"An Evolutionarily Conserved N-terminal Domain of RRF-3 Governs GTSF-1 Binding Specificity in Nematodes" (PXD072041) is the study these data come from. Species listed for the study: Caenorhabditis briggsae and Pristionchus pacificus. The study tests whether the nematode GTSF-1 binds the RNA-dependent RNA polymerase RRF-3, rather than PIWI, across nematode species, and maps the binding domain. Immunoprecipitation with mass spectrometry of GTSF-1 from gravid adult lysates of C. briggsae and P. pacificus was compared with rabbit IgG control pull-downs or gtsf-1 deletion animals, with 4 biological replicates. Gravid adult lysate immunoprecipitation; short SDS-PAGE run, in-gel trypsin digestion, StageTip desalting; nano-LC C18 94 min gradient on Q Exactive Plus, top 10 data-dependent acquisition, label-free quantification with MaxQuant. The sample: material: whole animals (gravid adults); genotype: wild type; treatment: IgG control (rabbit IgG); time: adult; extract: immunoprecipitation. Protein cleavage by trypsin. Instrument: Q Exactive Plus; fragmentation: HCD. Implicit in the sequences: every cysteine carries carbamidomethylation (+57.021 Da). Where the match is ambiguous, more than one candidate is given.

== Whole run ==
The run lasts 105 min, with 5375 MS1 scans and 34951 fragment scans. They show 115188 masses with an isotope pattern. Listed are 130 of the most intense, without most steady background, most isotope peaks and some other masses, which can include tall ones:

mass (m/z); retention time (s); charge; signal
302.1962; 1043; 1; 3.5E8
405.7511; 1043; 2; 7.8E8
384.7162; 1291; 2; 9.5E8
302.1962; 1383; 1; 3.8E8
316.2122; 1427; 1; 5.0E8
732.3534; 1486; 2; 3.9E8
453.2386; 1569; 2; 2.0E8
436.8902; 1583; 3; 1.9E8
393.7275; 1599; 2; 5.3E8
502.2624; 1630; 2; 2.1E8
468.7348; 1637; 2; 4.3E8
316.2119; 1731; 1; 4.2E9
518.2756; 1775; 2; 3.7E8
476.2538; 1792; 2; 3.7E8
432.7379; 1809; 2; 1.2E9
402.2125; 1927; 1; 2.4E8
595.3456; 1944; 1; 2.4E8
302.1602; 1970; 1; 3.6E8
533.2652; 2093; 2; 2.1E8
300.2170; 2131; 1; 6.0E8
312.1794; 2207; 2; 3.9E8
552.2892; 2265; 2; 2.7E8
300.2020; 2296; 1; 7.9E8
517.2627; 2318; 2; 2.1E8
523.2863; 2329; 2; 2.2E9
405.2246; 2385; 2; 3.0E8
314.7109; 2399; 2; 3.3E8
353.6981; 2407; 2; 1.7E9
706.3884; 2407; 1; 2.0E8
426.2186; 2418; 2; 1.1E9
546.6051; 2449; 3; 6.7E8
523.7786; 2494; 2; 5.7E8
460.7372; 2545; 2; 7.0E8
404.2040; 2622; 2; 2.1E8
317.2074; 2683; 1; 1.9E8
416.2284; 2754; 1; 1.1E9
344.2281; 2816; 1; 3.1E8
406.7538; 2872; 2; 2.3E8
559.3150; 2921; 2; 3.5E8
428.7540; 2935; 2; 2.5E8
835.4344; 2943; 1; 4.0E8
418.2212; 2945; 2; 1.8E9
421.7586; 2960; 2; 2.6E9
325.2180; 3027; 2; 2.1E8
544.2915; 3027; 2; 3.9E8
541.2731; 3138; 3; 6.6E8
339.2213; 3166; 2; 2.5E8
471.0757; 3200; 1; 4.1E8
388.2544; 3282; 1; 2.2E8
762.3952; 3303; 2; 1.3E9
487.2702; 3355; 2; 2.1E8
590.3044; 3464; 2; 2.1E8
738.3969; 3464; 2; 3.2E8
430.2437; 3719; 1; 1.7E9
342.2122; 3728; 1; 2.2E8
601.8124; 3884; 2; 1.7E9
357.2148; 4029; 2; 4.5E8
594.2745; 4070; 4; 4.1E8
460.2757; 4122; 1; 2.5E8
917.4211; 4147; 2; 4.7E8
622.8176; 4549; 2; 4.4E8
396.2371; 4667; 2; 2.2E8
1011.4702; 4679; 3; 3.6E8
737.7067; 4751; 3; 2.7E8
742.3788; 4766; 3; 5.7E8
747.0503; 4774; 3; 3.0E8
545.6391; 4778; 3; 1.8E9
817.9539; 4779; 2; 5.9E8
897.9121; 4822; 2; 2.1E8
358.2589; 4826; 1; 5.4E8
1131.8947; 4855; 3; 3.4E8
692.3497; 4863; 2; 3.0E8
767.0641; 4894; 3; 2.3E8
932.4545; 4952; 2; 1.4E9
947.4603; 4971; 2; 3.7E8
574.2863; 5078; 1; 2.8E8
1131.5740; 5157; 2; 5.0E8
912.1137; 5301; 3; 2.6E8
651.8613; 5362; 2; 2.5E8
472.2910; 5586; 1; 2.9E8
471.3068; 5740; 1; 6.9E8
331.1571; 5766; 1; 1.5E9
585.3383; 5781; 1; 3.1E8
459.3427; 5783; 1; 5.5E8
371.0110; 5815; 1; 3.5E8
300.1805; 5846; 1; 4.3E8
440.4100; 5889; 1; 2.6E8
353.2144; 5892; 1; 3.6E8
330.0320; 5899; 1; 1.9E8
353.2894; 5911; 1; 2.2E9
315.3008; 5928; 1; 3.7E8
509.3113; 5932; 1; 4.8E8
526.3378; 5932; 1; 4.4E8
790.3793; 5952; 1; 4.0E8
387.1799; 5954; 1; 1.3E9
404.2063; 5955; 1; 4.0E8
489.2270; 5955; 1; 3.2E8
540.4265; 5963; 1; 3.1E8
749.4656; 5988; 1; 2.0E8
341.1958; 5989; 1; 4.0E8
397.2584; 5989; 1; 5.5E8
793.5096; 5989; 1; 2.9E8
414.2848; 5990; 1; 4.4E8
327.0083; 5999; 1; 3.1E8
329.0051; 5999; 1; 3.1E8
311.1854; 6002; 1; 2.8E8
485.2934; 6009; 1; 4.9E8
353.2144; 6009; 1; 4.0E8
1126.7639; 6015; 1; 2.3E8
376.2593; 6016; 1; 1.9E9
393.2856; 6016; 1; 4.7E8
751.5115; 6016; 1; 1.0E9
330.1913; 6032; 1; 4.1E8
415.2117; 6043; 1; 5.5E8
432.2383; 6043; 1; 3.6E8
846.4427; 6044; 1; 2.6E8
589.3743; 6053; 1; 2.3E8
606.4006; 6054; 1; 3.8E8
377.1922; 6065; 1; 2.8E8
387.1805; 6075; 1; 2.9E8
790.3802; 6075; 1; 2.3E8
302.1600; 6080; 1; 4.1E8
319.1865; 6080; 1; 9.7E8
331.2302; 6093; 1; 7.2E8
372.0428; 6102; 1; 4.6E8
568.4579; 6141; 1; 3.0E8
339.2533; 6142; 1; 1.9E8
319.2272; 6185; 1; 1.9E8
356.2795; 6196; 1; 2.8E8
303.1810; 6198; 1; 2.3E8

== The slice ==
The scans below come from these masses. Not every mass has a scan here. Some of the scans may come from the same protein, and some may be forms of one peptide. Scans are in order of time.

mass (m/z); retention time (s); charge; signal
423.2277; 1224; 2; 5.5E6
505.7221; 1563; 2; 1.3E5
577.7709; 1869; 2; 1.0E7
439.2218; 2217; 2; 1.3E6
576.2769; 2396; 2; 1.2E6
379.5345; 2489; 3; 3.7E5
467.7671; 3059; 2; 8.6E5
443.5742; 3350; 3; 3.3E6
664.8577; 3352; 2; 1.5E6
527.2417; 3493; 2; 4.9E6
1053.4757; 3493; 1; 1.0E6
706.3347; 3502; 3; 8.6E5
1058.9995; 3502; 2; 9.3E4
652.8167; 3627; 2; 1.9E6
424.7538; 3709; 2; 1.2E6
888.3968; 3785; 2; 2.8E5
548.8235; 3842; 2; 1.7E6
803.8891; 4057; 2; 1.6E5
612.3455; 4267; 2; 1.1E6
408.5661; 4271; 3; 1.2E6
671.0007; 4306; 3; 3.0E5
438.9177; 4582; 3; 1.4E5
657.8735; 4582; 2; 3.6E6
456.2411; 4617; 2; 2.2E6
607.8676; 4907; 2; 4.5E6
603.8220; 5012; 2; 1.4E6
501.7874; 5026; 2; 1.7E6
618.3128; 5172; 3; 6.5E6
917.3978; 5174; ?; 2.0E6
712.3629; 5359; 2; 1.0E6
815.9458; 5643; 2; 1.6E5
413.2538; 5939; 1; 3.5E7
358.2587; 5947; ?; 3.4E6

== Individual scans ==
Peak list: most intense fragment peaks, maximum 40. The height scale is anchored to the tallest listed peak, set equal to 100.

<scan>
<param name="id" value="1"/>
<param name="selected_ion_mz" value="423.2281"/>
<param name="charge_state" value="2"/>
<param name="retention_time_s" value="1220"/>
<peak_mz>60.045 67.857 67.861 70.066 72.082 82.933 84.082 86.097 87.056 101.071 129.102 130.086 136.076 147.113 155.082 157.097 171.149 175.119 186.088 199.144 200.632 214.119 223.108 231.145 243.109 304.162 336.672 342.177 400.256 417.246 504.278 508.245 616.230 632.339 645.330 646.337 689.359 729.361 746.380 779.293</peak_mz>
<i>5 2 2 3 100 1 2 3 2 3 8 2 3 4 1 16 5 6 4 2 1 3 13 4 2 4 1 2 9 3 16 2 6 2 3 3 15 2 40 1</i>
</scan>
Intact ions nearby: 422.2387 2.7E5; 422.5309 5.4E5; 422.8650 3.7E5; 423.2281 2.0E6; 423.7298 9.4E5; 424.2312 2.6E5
Suggested sequence: VGNGTLER
P(correct): 0.70
Other contenders: something else (confidence 0.30)
Assignments: 72.082 (Imm-V), 86.097 (Imm-L/I), 87.056 (Imm-N), 129.102 (a2), 157.097 (b2), 175.119 (y1), 304.162 (y2), 336.672 (y6-NH3++), 417.246 (y3), 689.359 (y6), 746.380 (y7)

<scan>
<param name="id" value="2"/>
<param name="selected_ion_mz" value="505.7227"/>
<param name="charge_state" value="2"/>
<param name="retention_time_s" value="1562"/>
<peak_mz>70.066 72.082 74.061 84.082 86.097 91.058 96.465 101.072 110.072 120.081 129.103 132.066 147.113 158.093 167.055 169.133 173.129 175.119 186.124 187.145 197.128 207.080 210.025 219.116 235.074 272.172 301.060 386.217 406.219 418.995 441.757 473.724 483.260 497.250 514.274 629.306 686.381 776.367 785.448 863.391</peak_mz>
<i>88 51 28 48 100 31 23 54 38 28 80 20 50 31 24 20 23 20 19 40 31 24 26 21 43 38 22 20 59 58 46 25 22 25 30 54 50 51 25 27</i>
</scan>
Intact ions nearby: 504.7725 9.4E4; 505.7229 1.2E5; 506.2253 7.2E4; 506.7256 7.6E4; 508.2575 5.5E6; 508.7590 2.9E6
Suggested sequence: M[+15.9949]SFDQNPR
P(correct): 0.99
Assignments: 70.066 (Imm-P), 101.072 (Imm-Q), 120.081 (Imm-F), 158.093 (y1-NH3), 175.119 (y1), 207.080 (a2), 235.074 (b2), 272.172 (y2), 386.217 (y3), 473.724 (p-CH4SO++), 497.250 (y4-NH3), 514.274 (y4), 629.306 (y5), 776.367 (y6), 863.391 (y7)

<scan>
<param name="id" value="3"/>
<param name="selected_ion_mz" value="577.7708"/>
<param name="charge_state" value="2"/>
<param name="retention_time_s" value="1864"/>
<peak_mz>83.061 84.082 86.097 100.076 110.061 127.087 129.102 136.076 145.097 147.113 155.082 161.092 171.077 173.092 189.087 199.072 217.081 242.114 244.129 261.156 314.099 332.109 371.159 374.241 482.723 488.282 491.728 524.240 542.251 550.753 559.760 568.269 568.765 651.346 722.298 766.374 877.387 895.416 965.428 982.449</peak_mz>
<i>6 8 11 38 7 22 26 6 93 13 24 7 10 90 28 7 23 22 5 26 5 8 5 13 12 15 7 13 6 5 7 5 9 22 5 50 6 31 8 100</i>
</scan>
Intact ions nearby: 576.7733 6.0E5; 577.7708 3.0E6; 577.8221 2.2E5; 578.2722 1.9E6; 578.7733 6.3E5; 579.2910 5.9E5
Suggested sequence: ATSEDYNLNK
P(correct): 0.99
Assignments: 84.082 (Imm-K-NH3), 86.097 (Imm-L/I), 129.102 (y1-H2O), 136.076 (Imm-Y), 145.097 (a2), 147.113 (y1), 155.082 (b2-H2O), 161.092 (internal TS-CO), 171.077 (internal TS-H2O), 173.092 (b2), 189.087 (internal TS), 199.072 (internal SE-H2O), 217.081 (internal SE), 242.114 (b3-H2O), 244.129 (y2-NH3), 261.156 (y2), 314.099 (internal SED-H2O), 332.109 (internal SED), 371.159 (b4-H2O), 374.241 (y3), 482.723 (y8-H2O++), 488.282 (y4), 491.728 (y8++), 542.251 (y9++), 568.765 (p-H2O++), 651.346 (y5), 766.374 (y6), 895.416 (y7), 965.428 (y8-NH3), 982.449 (y8)

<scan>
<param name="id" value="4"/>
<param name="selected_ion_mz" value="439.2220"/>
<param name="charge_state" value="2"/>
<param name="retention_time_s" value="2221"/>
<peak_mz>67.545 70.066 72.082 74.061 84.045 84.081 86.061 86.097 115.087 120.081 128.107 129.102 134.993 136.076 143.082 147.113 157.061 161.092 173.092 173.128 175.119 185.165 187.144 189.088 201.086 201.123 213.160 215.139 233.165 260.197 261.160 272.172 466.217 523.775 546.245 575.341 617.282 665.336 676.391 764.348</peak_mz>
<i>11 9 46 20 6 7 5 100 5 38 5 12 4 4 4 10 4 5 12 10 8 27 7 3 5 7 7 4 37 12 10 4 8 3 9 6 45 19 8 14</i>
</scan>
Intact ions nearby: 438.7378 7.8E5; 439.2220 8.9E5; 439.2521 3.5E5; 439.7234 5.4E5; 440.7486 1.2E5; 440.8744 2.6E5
Suggested sequence: LFANCPR
P(correct): 0.98
Assignments: 70.066 (Imm-P), 86.097 (Imm-L/I), 120.081 (Imm-F), 175.119 (y1), 233.165 (a2), 261.160 (b2), 272.172 (y2), 546.245 (y4), 617.282 (y5), 764.348 (y6)

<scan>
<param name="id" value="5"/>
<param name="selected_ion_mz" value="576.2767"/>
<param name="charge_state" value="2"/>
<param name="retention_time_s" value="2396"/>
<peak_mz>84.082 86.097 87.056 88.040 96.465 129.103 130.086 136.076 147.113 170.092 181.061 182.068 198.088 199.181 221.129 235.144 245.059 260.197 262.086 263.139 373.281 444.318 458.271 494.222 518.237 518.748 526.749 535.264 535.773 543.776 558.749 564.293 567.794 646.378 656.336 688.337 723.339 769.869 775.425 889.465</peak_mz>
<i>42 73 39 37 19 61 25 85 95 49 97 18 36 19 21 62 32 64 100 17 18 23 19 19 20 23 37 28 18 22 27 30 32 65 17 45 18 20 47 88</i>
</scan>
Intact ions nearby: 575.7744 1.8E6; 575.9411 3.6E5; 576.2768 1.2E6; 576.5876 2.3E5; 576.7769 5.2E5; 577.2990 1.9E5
Suggested sequence: NM[+15.9949]NESDALLK picked at isotope +1
P(correct): 0.99
Assignments: 84.082 (Imm-K-NH3), 86.097 (Imm-L/I), 87.056 (a1), 88.040 (Imm-D), 129.103 (y1-H2O), 130.086 (y1-NH3), 147.113 (y1), 198.088 (b2-CH4SO), 245.059 (b2-NH3), 260.197 (y2), 262.086 (b2), 373.281 (y3), 444.318 (y4), 518.748 (y9++), 543.776 (p-CH4SO++), 646.378 (y6), 775.425 (y7), 889.465 (y8)

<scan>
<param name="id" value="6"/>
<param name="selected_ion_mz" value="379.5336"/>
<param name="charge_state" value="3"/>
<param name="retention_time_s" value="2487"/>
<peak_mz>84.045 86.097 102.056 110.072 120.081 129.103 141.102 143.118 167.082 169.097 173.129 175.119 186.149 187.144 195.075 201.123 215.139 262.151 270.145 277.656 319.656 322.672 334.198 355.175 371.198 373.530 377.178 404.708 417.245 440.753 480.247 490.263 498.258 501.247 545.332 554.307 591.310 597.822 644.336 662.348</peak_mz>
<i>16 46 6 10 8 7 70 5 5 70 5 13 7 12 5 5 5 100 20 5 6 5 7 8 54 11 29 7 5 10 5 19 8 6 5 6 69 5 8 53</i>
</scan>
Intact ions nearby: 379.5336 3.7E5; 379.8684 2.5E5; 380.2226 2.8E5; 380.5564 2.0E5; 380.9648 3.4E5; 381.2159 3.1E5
Suggested sequence: QSIVAHYYR
P(correct): 0.85
Other contenders: something else (confidence 0.15)
Assignments: 84.045 (Imm-Q-NH3), 86.097 (Imm-L/I), 110.072 (Imm-H), 175.119 (y1), 319.656 (y4++), 355.175 (y5++), 373.530 (p-H2O+++), 404.708 (y6++), 501.247 (y3)

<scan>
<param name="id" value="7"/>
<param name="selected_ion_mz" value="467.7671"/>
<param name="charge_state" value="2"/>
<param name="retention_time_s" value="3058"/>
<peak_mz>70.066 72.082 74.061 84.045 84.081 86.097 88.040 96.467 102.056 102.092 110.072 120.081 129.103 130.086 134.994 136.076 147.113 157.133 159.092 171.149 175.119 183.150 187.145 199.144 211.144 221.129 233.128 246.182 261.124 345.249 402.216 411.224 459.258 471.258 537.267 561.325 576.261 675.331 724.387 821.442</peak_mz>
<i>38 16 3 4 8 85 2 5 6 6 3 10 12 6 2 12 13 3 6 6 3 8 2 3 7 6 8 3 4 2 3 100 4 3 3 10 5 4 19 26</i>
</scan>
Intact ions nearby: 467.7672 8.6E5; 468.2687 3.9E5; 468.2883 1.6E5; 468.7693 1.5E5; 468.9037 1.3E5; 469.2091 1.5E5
Suggested sequence: unidentified

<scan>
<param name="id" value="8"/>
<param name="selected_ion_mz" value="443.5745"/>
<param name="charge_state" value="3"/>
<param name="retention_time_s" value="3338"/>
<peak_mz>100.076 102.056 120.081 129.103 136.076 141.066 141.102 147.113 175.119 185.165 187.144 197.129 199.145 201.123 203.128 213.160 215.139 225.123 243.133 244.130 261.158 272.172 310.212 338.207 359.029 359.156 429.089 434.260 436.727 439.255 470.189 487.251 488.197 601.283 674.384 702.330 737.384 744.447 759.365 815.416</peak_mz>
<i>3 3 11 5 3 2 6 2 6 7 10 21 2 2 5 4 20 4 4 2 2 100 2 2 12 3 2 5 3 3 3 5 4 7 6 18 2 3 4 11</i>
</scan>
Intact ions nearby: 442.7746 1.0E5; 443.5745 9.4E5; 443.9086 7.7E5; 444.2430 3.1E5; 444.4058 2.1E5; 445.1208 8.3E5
Suggested sequence: ELLTLEDKDPR
P(correct): 0.99
Assignments: 102.056 (a1), 175.119 (y1), 215.139 (a2), 225.123 (b2-H2O), 243.133 (b2), 244.130 (internal DK), 272.172 (y2), 338.207 (b3-H2O), 359.156 (internal DKD), 436.727 (y7++), 439.255 (b4-H2O), 487.251 (y8++), 488.197 (internal EDKD), 759.365 (y6)

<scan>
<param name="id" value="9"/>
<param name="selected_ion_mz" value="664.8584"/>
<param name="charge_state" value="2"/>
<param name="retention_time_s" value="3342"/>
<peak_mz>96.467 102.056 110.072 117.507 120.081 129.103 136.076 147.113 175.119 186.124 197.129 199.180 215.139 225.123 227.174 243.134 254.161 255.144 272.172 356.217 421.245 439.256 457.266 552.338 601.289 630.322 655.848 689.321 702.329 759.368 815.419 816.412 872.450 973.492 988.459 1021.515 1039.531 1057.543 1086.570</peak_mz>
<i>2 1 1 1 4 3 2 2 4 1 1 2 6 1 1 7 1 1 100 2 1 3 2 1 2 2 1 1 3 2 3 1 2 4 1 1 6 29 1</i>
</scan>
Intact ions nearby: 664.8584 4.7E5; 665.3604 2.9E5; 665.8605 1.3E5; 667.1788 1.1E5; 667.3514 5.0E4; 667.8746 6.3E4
Same neutral mass as scan 8, in a different charge state and at about the same time. The peaks in common include scan 8's b2, y1, y2 and y6.
Suggested sequence: ELLTLEDKDPR
P(correct): 0.99
Assignments: 102.056 (a1), 175.119 (y1), 199.180 (internal LL-CO), 215.139 (a2), 225.123 (b2-H2O), 227.174 (internal LL), 243.134 (b2), 254.161 (y2-H2O), 255.144 (y2-NH3), 272.172 (y2), 356.217 (b3), 439.256 (b4-H2O), 457.266 (b4), 552.338 (b5-H2O), 630.322 (y5), 655.848 (p-H2O++), 759.368 (y6), 872.450 (y7), 973.492 (y8), 1039.531 (b9-H2O), 1057.543 (b9), 1086.570 (y9)

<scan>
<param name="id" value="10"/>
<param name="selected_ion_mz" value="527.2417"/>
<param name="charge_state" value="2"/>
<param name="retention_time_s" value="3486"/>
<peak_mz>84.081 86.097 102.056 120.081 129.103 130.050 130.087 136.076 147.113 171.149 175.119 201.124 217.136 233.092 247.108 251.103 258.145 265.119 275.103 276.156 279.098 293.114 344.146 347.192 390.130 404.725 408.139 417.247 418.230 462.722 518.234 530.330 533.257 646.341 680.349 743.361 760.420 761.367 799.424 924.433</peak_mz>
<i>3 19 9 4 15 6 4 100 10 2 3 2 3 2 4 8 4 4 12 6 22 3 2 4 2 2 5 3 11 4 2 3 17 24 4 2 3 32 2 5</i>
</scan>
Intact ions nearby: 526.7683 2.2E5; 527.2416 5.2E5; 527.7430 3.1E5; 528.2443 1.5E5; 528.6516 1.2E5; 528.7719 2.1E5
Suggested sequence: [+42.0106]-SYDLDAAEK
P(correct): 0.99
Assignments: 84.081 (Imm-K-NH3), 86.097 (Imm-L/I), 102.056 (a1), 129.103 (y1-H2O), 130.050 (b1), 130.087 (y1-NH3), 136.076 (Imm-Y), 147.113 (y1), 251.103 (internal YD-CO), 258.145 (y2-H2O), 265.119 (a2), 275.103 (b2-H2O), 276.156 (y2), 279.098 (internal YD), 293.114 (b2), 344.146 (internal DLD), 347.192 (y3), 390.130 (b3-H2O), 408.139 (b3), 418.230 (y4), 462.722 (y8++), 518.234 (p-H2O++), 533.257 (y5), 646.341 (y6), 743.361 (y7-H2O), 761.367 (y7), 924.433 (y8)

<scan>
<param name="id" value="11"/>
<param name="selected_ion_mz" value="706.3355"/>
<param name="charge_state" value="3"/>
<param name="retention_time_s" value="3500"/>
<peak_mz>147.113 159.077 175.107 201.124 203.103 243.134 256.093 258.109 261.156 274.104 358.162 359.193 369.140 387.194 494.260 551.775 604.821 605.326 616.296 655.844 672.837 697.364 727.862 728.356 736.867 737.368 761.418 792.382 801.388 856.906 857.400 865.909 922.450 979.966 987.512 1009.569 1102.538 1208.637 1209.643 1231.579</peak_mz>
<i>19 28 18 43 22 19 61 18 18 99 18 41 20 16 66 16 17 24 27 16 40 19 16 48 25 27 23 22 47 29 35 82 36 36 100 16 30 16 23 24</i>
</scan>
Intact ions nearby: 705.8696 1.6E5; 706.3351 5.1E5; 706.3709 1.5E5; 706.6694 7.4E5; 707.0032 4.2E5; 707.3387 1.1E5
Suggested sequence: ASDIEEQLEDPETGDKVNK
P(correct): 0.99
Assignments: 147.113 (y1), 159.077 (b2), 243.134 (internal IE), 256.093 (b3-H2O), 258.109 (internal EQ), 261.156 (y2), 274.104 (b3), 358.162 (internal DIE), 494.260 (y9++), 551.775 (y10++), 616.296 (y11++), 672.837 (y12++), 727.862 (y13-H2O++), 728.356 (y13-NH3++), 736.867 (y13++), 737.368 (y13++ isotope), 761.418 (y7), 792.382 (y14-H2O++), 801.388 (y14++), 856.906 (y15-H2O++), 857.400 (y15-NH3++), 865.909 (y15++), 922.450 (y16++), 979.966 (y17++), 987.512 (y9), 1102.538 (y10), 1231.579 (y11)

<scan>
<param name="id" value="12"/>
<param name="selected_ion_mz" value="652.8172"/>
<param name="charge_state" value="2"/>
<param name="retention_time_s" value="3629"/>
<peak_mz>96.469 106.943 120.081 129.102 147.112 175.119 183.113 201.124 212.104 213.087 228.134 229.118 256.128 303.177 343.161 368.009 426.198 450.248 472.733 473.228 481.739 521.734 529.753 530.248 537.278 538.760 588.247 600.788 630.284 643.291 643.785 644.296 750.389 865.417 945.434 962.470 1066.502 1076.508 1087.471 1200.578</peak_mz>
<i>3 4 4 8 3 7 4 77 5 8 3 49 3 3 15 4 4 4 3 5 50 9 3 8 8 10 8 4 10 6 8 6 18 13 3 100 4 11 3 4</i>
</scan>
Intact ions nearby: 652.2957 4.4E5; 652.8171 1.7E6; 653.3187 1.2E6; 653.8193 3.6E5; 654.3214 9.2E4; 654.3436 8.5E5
Suggested sequence: DLNPDVNSFQR
P(correct): 0.99
Assignments: 120.081 (Imm-F), 175.119 (y1), 201.124 (a2), 212.104 (internal NP), 213.087 (internal PD), 228.134 (internal LN), 229.118 (b2), 303.177 (y2), 343.161 (b3), 426.198 (internal NPDV), 450.248 (y3), 472.733 (y8-H2O++), 473.228 (y8-NH3++), 481.739 (y8++), 529.753 (y9-H2O++), 530.248 (y9-NH3++), 537.278 (y4), 538.760 (y9++), 644.296 (p-NH3++), 750.389 (y6), 865.417 (y7), 962.470 (y8), 1076.508 (y9)

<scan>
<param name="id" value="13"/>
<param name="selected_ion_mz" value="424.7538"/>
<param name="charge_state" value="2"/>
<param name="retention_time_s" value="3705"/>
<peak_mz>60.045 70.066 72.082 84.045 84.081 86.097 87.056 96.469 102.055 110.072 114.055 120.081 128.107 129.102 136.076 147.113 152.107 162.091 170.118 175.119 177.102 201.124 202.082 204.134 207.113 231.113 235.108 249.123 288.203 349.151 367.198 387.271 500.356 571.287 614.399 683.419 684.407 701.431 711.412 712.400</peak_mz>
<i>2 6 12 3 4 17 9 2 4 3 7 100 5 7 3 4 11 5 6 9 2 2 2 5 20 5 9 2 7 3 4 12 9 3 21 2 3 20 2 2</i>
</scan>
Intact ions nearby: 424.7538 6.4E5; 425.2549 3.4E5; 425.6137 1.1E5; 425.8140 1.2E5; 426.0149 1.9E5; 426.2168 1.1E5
Suggested sequence: FSNLVLR
P(correct): 0.98
Assignments: 60.045 (Imm-S), 72.082 (Imm-V), 86.097 (Imm-L/I), 87.056 (Imm-N), 120.081 (Imm-F), 175.119 (y1), 202.082 (internal SN), 207.113 (a2), 235.108 (b2), 288.203 (y2), 349.151 (b3), 387.271 (y3), 500.356 (y4), 614.399 (y5), 683.419 (y6-H2O), 684.407 (y6-NH3), 701.431 (y6)

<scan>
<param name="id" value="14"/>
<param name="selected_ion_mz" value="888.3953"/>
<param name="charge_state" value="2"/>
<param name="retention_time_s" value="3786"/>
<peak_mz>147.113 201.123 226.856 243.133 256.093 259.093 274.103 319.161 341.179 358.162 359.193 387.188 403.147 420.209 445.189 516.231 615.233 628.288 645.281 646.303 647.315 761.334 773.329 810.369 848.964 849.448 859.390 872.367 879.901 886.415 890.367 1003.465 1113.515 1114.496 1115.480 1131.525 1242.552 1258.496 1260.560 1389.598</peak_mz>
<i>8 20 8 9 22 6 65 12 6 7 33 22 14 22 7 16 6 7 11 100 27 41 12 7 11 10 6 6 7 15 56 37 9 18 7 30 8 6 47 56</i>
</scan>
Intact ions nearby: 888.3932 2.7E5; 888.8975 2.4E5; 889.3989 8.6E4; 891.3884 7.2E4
Relative to scan 11, this peptide measures about 341.21 Da lighter. Recurring here: that scan's b3 and y1. Moved by the same mass: that scan's y7 to 420.209 (y4 here), y9 to 646.303 (y6 here), y10 to 761.334 (y7 here), y11 to 890.367 (y8 here).
Suggested sequence: ASDIEEQLEDPETGDK
P(correct): 0.99
Assignments: 147.113 (y1), 243.133 (internal IE), 256.093 (b3-H2O), 259.093 (internal EE), 274.103 (b3), 319.161 (y3), 358.162 (internal DIE), 359.193 (a4), 387.188 (b4), 403.147 (internal ETGD), 420.209 (y4), 516.231 (b5), 628.288 (y6-H2O), 645.281 (b6), 646.303 (y6), 761.334 (y7), 773.329 (b7), 872.367 (y8-H2O), 886.415 (b8), 890.367 (y8), 1003.465 (y9), 1113.515 (y10-H2O), 1114.496 (y10-NH3), 1131.525 (y10), 1242.552 (y11-H2O), 1260.560 (y11), 1389.598 (y12)

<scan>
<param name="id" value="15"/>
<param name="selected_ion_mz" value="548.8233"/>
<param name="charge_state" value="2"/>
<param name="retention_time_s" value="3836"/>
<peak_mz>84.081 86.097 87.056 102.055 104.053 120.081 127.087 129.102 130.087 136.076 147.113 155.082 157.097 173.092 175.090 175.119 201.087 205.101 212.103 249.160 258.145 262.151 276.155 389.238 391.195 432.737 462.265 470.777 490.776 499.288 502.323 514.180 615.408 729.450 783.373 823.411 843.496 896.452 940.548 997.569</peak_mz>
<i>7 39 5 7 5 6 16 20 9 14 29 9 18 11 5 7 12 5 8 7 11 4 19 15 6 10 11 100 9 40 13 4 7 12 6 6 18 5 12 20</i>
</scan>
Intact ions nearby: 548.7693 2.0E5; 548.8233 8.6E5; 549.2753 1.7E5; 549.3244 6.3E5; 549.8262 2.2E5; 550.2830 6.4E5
Suggested sequence: VGPNNLLIEK
P(correct): 0.99
Assignments: 84.081 (Imm-K-NH3), 86.097 (Imm-L/I), 87.056 (Imm-N), 102.055 (Imm-E), 127.087 (internal GP-CO), 129.102 (a2), 130.087 (y1-NH3), 147.113 (y1), 155.082 (internal GP), 157.097 (b2), 212.103 (internal PN), 258.145 (y2-H2O), 276.155 (y2), 389.238 (y3), 462.265 (y8-NH3++), 470.777 (y8++), 490.776 (y9-NH3++), 499.288 (y9++), 502.323 (y4), 615.408 (y5), 729.450 (y6), 843.496 (y7), 940.548 (y8), 997.569 (y9)

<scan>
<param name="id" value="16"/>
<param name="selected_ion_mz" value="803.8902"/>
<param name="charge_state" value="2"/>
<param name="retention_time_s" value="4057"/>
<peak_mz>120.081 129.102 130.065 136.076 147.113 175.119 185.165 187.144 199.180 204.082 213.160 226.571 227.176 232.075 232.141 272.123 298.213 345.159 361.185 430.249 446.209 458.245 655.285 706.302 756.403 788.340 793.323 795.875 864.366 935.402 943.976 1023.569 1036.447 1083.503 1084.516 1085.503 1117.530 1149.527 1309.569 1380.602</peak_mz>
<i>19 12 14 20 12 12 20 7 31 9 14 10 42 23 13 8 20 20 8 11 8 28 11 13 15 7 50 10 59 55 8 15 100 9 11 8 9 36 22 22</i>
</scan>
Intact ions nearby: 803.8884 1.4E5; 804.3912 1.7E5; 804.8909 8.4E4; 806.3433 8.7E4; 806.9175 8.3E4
Suggested sequence: LLACLTAASNCAEGR
P(correct): 0.99
Assignments: 175.119 (y1), 199.180 (a2), 204.082 (internal AC-CO), 227.176 (b2), 232.075 (internal AC), 232.141 (y2), 298.213 (b3), 345.159 (internal LAC), 361.185 (y3), 430.249 (a4), 446.209 (internal ACLT), 458.245 (b4), 655.285 (y12++), 706.302 (y6), 793.323 (y7), 864.366 (y8), 935.402 (y9), 1036.447 (y10), 1149.527 (y11), 1309.569 (y12), 1380.602 (y13)

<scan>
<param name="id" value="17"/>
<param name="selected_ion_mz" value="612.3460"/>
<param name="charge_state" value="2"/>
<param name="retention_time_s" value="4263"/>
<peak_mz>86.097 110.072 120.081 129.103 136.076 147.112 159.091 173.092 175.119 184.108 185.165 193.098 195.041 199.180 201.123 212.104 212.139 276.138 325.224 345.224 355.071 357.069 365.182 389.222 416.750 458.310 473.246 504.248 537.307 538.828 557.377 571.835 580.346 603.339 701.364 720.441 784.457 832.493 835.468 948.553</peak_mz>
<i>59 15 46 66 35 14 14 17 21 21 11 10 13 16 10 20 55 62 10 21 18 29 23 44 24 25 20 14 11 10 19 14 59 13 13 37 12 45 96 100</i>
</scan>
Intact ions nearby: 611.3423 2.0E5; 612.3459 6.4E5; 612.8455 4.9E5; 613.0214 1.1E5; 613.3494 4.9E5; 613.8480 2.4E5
Suggested sequence: M[+15.9949]KLDYVLGLR
P(correct): 0.99
Assignments: 86.097 (Imm-L/I), 136.076 (Imm-Y), 175.119 (y1), 212.139 (b2-CH4SO), 276.138 (b2), 325.224 (b3-CH4SO), 345.224 (y3), 389.222 (b3), 458.310 (y4), 504.248 (b4), 538.828 (y9++), 557.377 (y5), 580.346 (p-CH4SO++), 603.339 (p-H2O++), 720.441 (y6), 835.468 (y7), 948.553 (y8)

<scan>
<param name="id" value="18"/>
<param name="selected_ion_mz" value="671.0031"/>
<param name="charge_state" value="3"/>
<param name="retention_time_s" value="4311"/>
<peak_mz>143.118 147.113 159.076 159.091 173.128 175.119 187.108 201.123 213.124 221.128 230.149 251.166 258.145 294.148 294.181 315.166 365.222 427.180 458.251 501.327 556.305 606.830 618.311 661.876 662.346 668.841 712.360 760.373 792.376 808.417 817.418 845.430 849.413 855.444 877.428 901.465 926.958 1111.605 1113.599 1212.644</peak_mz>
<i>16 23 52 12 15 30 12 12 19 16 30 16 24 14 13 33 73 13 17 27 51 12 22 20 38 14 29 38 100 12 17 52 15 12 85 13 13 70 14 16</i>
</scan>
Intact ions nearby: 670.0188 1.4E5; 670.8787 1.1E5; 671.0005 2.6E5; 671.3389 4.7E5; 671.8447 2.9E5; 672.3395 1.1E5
Suggested sequence: SAVGICSM[+15.9949]GVMRPELIM[+15.9949]K
P(correct): 0.50
Other contenders: SAVGICSMGVM[+15.9949]RPELIM[+15.9949]K (confidence 0.40)
The fragments leave the site open.
Assignments (first sequence): 147.113 (y1), 159.076 (b2), 230.149 (a3), 258.145 (b3), 294.148 (y2), 315.166 (b4), 618.311 (y16+++), 668.841 (y11++), 712.360 (y12++), 760.373 (y13-CH4SO++), 792.376 (y13++), 845.430 (y15-CH4SO++), 877.428 (y15++), 926.958 (y16++)

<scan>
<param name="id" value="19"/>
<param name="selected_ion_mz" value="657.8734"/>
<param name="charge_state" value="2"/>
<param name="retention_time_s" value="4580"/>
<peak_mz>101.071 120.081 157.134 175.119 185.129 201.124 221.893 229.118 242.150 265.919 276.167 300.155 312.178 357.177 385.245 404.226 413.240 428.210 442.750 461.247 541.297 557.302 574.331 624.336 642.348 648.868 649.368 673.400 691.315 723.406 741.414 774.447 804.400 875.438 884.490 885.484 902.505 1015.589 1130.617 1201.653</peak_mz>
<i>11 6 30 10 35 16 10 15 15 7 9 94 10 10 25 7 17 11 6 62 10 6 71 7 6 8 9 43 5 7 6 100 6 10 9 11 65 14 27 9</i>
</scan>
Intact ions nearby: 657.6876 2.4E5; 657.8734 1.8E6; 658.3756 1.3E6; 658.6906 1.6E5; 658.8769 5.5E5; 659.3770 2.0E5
Suggested sequence: IADLQTVIGQTR
P(correct): 0.99
Assignments: 101.071 (Imm-Q), 157.134 (a2), 175.119 (y1), 185.129 (b2), 201.124 (internal TV), 229.118 (internal DL), 242.150 (internal LQ), 276.167 (y2), 300.155 (b3), 357.177 (internal DLQ), 385.245 (a4), 404.226 (y3), 413.240 (b4), 442.750 (y8-H2O++), 461.247 (y4), 541.297 (b5), 557.302 (y5-NH3), 574.331 (y5), 624.336 (b6-H2O), 642.348 (b6), 648.868 (p-H2O++), 649.368 (p-H2O++ isotope), 673.400 (y6), 723.406 (b7-H2O), 741.414 (b7), 774.447 (y7), 884.490 (y8-H2O), 885.484 (y8-NH3), 902.505 (y8), 1015.589 (y9), 1130.617 (y10), 1201.653 (y11)

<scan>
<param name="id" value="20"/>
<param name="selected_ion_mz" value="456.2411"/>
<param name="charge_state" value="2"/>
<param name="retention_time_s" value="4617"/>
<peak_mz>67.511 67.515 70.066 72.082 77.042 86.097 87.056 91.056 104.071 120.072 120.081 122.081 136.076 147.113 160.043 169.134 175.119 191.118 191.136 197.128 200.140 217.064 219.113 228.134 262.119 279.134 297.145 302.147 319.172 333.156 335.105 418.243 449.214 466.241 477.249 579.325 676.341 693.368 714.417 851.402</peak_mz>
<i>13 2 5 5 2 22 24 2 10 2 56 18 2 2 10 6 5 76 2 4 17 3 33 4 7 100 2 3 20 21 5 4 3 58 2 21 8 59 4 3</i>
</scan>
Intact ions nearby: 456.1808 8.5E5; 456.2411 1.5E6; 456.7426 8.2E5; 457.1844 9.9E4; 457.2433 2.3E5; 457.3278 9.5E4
Suggested sequence: AFNIFGSR
P(correct): 0.99
Assignments: 86.097 (Imm-L/I), 87.056 (Imm-N), 120.081 (Imm-F), 175.119 (y1), 191.118 (a2), 200.140 (internal NI-CO), 219.113 (b2), 228.134 (internal NI), 262.119 (internal FN), 302.147 (y3-NH3), 319.172 (y3), 333.156 (b3), 449.214 (y4-NH3), 466.241 (y4), 579.325 (y5), 676.341 (y6-NH3), 693.368 (y6)

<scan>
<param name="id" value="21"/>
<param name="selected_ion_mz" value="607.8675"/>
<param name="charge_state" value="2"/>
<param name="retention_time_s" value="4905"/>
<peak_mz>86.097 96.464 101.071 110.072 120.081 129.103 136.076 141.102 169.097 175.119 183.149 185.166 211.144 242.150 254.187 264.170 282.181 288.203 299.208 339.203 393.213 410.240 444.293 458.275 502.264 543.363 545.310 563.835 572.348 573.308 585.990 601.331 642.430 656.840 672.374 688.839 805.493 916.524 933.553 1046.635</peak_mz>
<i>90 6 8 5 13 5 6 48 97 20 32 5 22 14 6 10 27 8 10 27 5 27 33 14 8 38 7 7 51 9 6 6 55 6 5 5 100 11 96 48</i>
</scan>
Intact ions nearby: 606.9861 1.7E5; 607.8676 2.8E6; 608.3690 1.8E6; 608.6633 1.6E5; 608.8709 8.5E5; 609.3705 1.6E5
Suggested sequence: APIQYVVGVIR
P(correct): 0.99
Assignments: 86.097 (Imm-L/I), 101.071 (Imm-Q), 136.076 (Imm-Y), 141.102 (a2), 169.097 (b2), 175.119 (y1), 183.149 (internal PI-CO), 211.144 (internal PI), 242.150 (internal IQ), 254.187 (a3), 264.170 (b3-H2O), 282.181 (b3), 288.203 (y2), 339.203 (internal PIQ), 393.213 (b4-NH3), 410.240 (b4), 444.293 (y4), 502.264 (internal PIQY), 543.363 (y5), 545.310 (a5), 563.835 (y10-NH3++), 572.348 (y10++), 573.308 (b5), 601.331 (internal PIQYV), 642.430 (y6), 672.374 (b6), 805.493 (y7), 916.524 (y8-NH3), 933.553 (y8), 1046.635 (y9)

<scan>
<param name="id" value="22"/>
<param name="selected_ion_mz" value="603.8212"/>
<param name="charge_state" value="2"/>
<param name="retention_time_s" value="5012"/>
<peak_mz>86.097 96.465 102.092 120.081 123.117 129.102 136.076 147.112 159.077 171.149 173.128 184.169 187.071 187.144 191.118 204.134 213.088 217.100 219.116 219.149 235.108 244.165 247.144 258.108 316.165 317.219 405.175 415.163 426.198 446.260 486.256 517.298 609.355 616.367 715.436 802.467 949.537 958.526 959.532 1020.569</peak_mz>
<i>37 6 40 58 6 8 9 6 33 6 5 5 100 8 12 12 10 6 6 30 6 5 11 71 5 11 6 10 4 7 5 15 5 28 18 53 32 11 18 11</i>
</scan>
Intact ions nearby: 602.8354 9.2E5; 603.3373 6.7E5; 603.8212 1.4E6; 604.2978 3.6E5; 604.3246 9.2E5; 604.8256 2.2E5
Suggested sequence: DAAFSVVAELGK
P(correct): 0.99
Assignments: 86.097 (Imm-L/I), 120.081 (Imm-F), 129.102 (y1-H2O), 147.112 (y1), 159.077 (a2), 187.071 (b2), 204.134 (y2), 235.108 (internal FS), 258.108 (b3), 317.219 (y3), 405.175 (b4), 446.260 (y4), 517.298 (y5), 616.367 (y6), 715.436 (y7), 802.467 (y8), 949.537 (y9), 1020.569 (y10)

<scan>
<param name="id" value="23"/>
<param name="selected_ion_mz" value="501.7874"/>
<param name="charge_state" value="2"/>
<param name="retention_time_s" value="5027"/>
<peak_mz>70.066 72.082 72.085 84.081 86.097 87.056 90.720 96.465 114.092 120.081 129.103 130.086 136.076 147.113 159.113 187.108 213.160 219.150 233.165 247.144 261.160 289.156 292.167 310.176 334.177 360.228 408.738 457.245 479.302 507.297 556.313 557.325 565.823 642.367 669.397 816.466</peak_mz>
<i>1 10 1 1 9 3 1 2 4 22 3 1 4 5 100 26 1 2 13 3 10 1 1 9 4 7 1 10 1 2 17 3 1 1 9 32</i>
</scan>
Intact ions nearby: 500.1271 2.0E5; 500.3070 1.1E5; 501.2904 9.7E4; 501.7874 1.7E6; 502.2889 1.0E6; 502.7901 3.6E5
Suggested sequence: SVFIVFYK
P(correct): 0.99
Assignments: 72.082 (Imm-V), 84.081 (Imm-K-NH3), 86.097 (Imm-L/I), 120.081 (Imm-F), 129.103 (y1-H2O), 130.086 (y1-NH3), 136.076 (Imm-Y), 147.113 (y1), 159.113 (a2), 187.108 (b2), 213.160 (internal IV), 219.150 (internal VF-CO), 233.165 (internal FI-CO), 247.144 (internal VF), 261.160 (internal FI), 292.167 (y2-H2O), 310.176 (y2), 334.177 (b3), 360.228 (internal VFI), 408.738 (y6++), 457.245 (y3), 507.297 (internal FIVF), 556.313 (y4), 669.397 (y5), 816.466 (y6)

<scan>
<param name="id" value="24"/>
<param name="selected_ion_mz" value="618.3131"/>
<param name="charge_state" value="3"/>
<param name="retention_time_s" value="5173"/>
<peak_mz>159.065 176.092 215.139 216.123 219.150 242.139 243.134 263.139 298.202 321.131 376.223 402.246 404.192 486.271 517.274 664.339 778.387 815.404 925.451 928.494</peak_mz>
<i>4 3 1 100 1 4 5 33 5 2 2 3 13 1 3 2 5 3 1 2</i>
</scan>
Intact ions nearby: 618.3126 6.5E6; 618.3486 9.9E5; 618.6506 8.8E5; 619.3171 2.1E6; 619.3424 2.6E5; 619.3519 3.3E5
Suggested sequence: SVYHTLNLFNFDGIGR
P(correct): 0.90
Assignments: 402.246 (y4), 517.274 (y5), 664.339 (y6), 778.387 (y7), 815.404 (b7), 925.451 (y8), 928.494 (b8)

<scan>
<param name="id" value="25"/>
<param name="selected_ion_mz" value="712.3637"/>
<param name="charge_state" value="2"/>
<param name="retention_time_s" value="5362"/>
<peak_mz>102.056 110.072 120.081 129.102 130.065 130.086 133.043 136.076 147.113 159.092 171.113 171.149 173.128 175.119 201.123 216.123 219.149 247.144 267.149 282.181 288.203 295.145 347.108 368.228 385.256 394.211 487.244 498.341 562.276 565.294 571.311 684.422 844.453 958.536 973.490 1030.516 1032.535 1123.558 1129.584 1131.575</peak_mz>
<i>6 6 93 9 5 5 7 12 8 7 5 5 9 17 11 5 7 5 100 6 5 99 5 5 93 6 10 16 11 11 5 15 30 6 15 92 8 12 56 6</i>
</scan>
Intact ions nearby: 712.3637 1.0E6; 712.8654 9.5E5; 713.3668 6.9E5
Suggested sequence: FFVGECWIPLR
P(correct): 0.99
Assignments: 102.056 (Imm-E), 120.081 (Imm-F), 133.043 (Imm-C(cam)), 159.092 (Imm-W), 175.119 (y1), 219.149 (internal FV-CO), 247.144 (internal FV), 267.149 (a2), 288.203 (y2), 295.145 (b2), 368.228 (y3-NH3), 385.256 (y3), 394.211 (b3), 498.341 (y4), 565.294 (y9++), 684.422 (y5), 844.453 (y6), 973.490 (y7), 1030.516 (y8), 1129.584 (y9)

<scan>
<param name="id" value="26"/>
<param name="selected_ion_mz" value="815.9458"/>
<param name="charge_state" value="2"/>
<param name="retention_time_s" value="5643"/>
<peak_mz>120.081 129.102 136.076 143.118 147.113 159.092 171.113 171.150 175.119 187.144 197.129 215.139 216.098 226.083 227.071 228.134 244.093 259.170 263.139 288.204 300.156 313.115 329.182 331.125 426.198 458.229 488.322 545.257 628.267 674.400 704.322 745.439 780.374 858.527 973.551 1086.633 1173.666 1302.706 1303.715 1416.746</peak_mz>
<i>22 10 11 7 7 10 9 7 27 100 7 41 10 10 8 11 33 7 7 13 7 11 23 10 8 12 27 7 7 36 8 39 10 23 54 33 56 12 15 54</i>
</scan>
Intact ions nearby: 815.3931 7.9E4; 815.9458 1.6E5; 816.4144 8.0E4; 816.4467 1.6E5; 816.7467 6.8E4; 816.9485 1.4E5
Suggested sequence: TINESLDLAWSLLR
P(correct): 0.99
Assignments: 159.092 (Imm-W), 175.119 (y1), 187.144 (a2), 197.129 (b2-H2O), 215.139 (b2), 216.098 (internal NE-CO), 226.083 (internal NE-H2O), 228.134 (internal IN), 244.093 (internal NE), 288.204 (y2), 300.156 (internal DLA), 313.115 (internal NES-H2O), 329.182 (b3), 331.125 (internal NES), 458.229 (b4), 488.322 (y4), 545.257 (b5), 674.400 (y5), 745.439 (y6), 858.527 (y7), 973.551 (y8), 1086.633 (y9), 1173.666 (y10), 1302.706 (y11), 1303.715 (y11 isotope), 1416.746 (y12)

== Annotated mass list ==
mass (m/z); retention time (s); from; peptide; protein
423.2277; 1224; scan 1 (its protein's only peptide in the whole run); VGNGTLER (uncertain); Uncharacterized protein (A0AAE9D4M5), if the peptide is right (rests on one peptide)
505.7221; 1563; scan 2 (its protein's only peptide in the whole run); M[+15.9949]SFDQNPR; Uncharacterized protein (A0A2A6CTJ3) (rests on one peptide)
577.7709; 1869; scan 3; ATSEDYNLNK; V-type proton ATPase proteolipid subunit (A0A8R1Z6I5)
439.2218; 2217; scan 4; LFANCPR; V-type proton ATPase subunit a (A0A2A6BX42)
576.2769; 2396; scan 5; NM[+15.9949]NESDALLK picked at isotope +1; V-type proton ATPase subunit a (A0A2A6BX42)
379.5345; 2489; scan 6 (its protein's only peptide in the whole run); QSIVAHYYR; Transcription initiation factor TFIID subunit 11 (A0A2A6CD42) (rests on one peptide)
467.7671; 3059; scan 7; not assigned; -
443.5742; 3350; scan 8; ELLTLEDKDPR; Small ribosomal subunit protein uS4 (A0A2A6B719)
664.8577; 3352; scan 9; ELLTLEDKDPR; Small ribosomal subunit protein uS4 (A0A2A6B719)
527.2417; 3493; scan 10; [+42.0106]-SYDLDAAEK; V-type proton ATPase proteolipid subunit (A0A8R1Z6I5)
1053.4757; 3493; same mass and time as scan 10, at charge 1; [+42.0106]-SYDLDAAEK; V-type proton ATPase proteolipid subunit (A0A8R1Z6I5)
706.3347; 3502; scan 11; ASDIEEQLEDPETGDKVNK; V-type proton ATPase subunit a (A0A2A6BX42)
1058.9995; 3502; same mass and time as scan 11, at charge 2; ASDIEEQLEDPETGDKVNK; V-type proton ATPase subunit a (A0A2A6BX42)
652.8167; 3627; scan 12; DLNPDVNSFQR; V-type proton ATPase subunit a (A0A2A6BX42)
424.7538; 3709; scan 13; FSNLVLR; vesicle-fusing ATPase (A0A2A6B7E7)
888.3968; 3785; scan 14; ASDIEEQLEDPETGDK; V-type proton ATPase subunit a (A0A2A6BX42)
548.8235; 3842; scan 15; VGPNNLLIEK; V-type proton ATPase subunit a (A0A2A6BX42)
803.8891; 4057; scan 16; LLACLTAASNCAEGR; vesicle-fusing ATPase (A0A2A6B7E7)
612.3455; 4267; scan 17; M[+15.9949]KLDYVLGLR; Small ribosomal subunit protein uS4 (A0A2A6B719)
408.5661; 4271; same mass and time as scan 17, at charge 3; M[+15.9949]KLDYVLGLR; Small ribosomal subunit protein uS4 (A0A2A6B719)
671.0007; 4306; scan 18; SAVGICSM[+15.9949]GVMRPELIM[+15.9949]K (site uncertain); V-type proton ATPase proteolipid subunit (A0A8R1Z6I5)
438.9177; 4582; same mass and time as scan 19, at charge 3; IADLQTVIGQTR; V-type proton ATPase subunit a (A0A2A6BX42)
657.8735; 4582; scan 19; IADLQTVIGQTR; V-type proton ATPase subunit a (A0A2A6BX42)
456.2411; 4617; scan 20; AFNIFGSR; V-type proton ATPase subunit a (A0A2A6BX42)
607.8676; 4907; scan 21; APIQYVVGVIR; V-type proton ATPase subunit a (A0A2A6BX42)
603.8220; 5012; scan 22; DAAFSVVAELGK; V-type proton ATPase subunit a (A0A2A6BX42)
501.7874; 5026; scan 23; SVFIVFYK; V-type proton ATPase subunit a (A0A2A6BX42)
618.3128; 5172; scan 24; SVYHTLNLFNFDGIGR; V-type proton ATPase subunit a (A0A2A6BX42)
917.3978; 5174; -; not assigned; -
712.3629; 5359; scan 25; FFVGECWIPLR; V-type proton ATPase subunit a (A0A2A6BX42)
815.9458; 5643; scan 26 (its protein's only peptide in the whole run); TINESLDLAWSLLR; Vacuolar proton pump subunit B (A0A2A6B8C5) (rests on one peptide)
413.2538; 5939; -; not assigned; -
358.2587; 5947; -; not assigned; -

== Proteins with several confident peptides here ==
- Scans 3, 10 and 18: 3 peptides of V-type proton ATPase proteolipid subunit (WBGene00304720, A0A8R1Z6I5, Pristionchus pacificus). These scans cover residues 2-10, 40-57 and 85-94 of its 161 residues.
- Scans 4, 5, 11, 12, 14, 15, 19, 20, 21, 22, 23, 24 and 25: 13 peptides of V-type proton ATPase subunit a (WBGene00280902, A0A2A6BX42, Pristionchus pacificus). These scans cover residues 20-31, 39-49, 112-121, 168-178, 201-227, 246-252, 268-279, 305-331, 474-481 and 681-690 of its 911 residues.
- Scans 8, 9 and 17: 2 peptides of Small ribosomal subunit protein uS4 (WBGene00273936, A0A2A6B719, Pristionchus pacificus). These scans cover residues 105-115 and 138-147 of its 1107 residues.
- Scans 13 and 16: 2 peptides of vesicle-fusing ATPase (WBGene00202874, A0A2A6B7E7, Pristionchus pacificus). These scans cover residues 596-602 and 702-716 of its 1026 residues.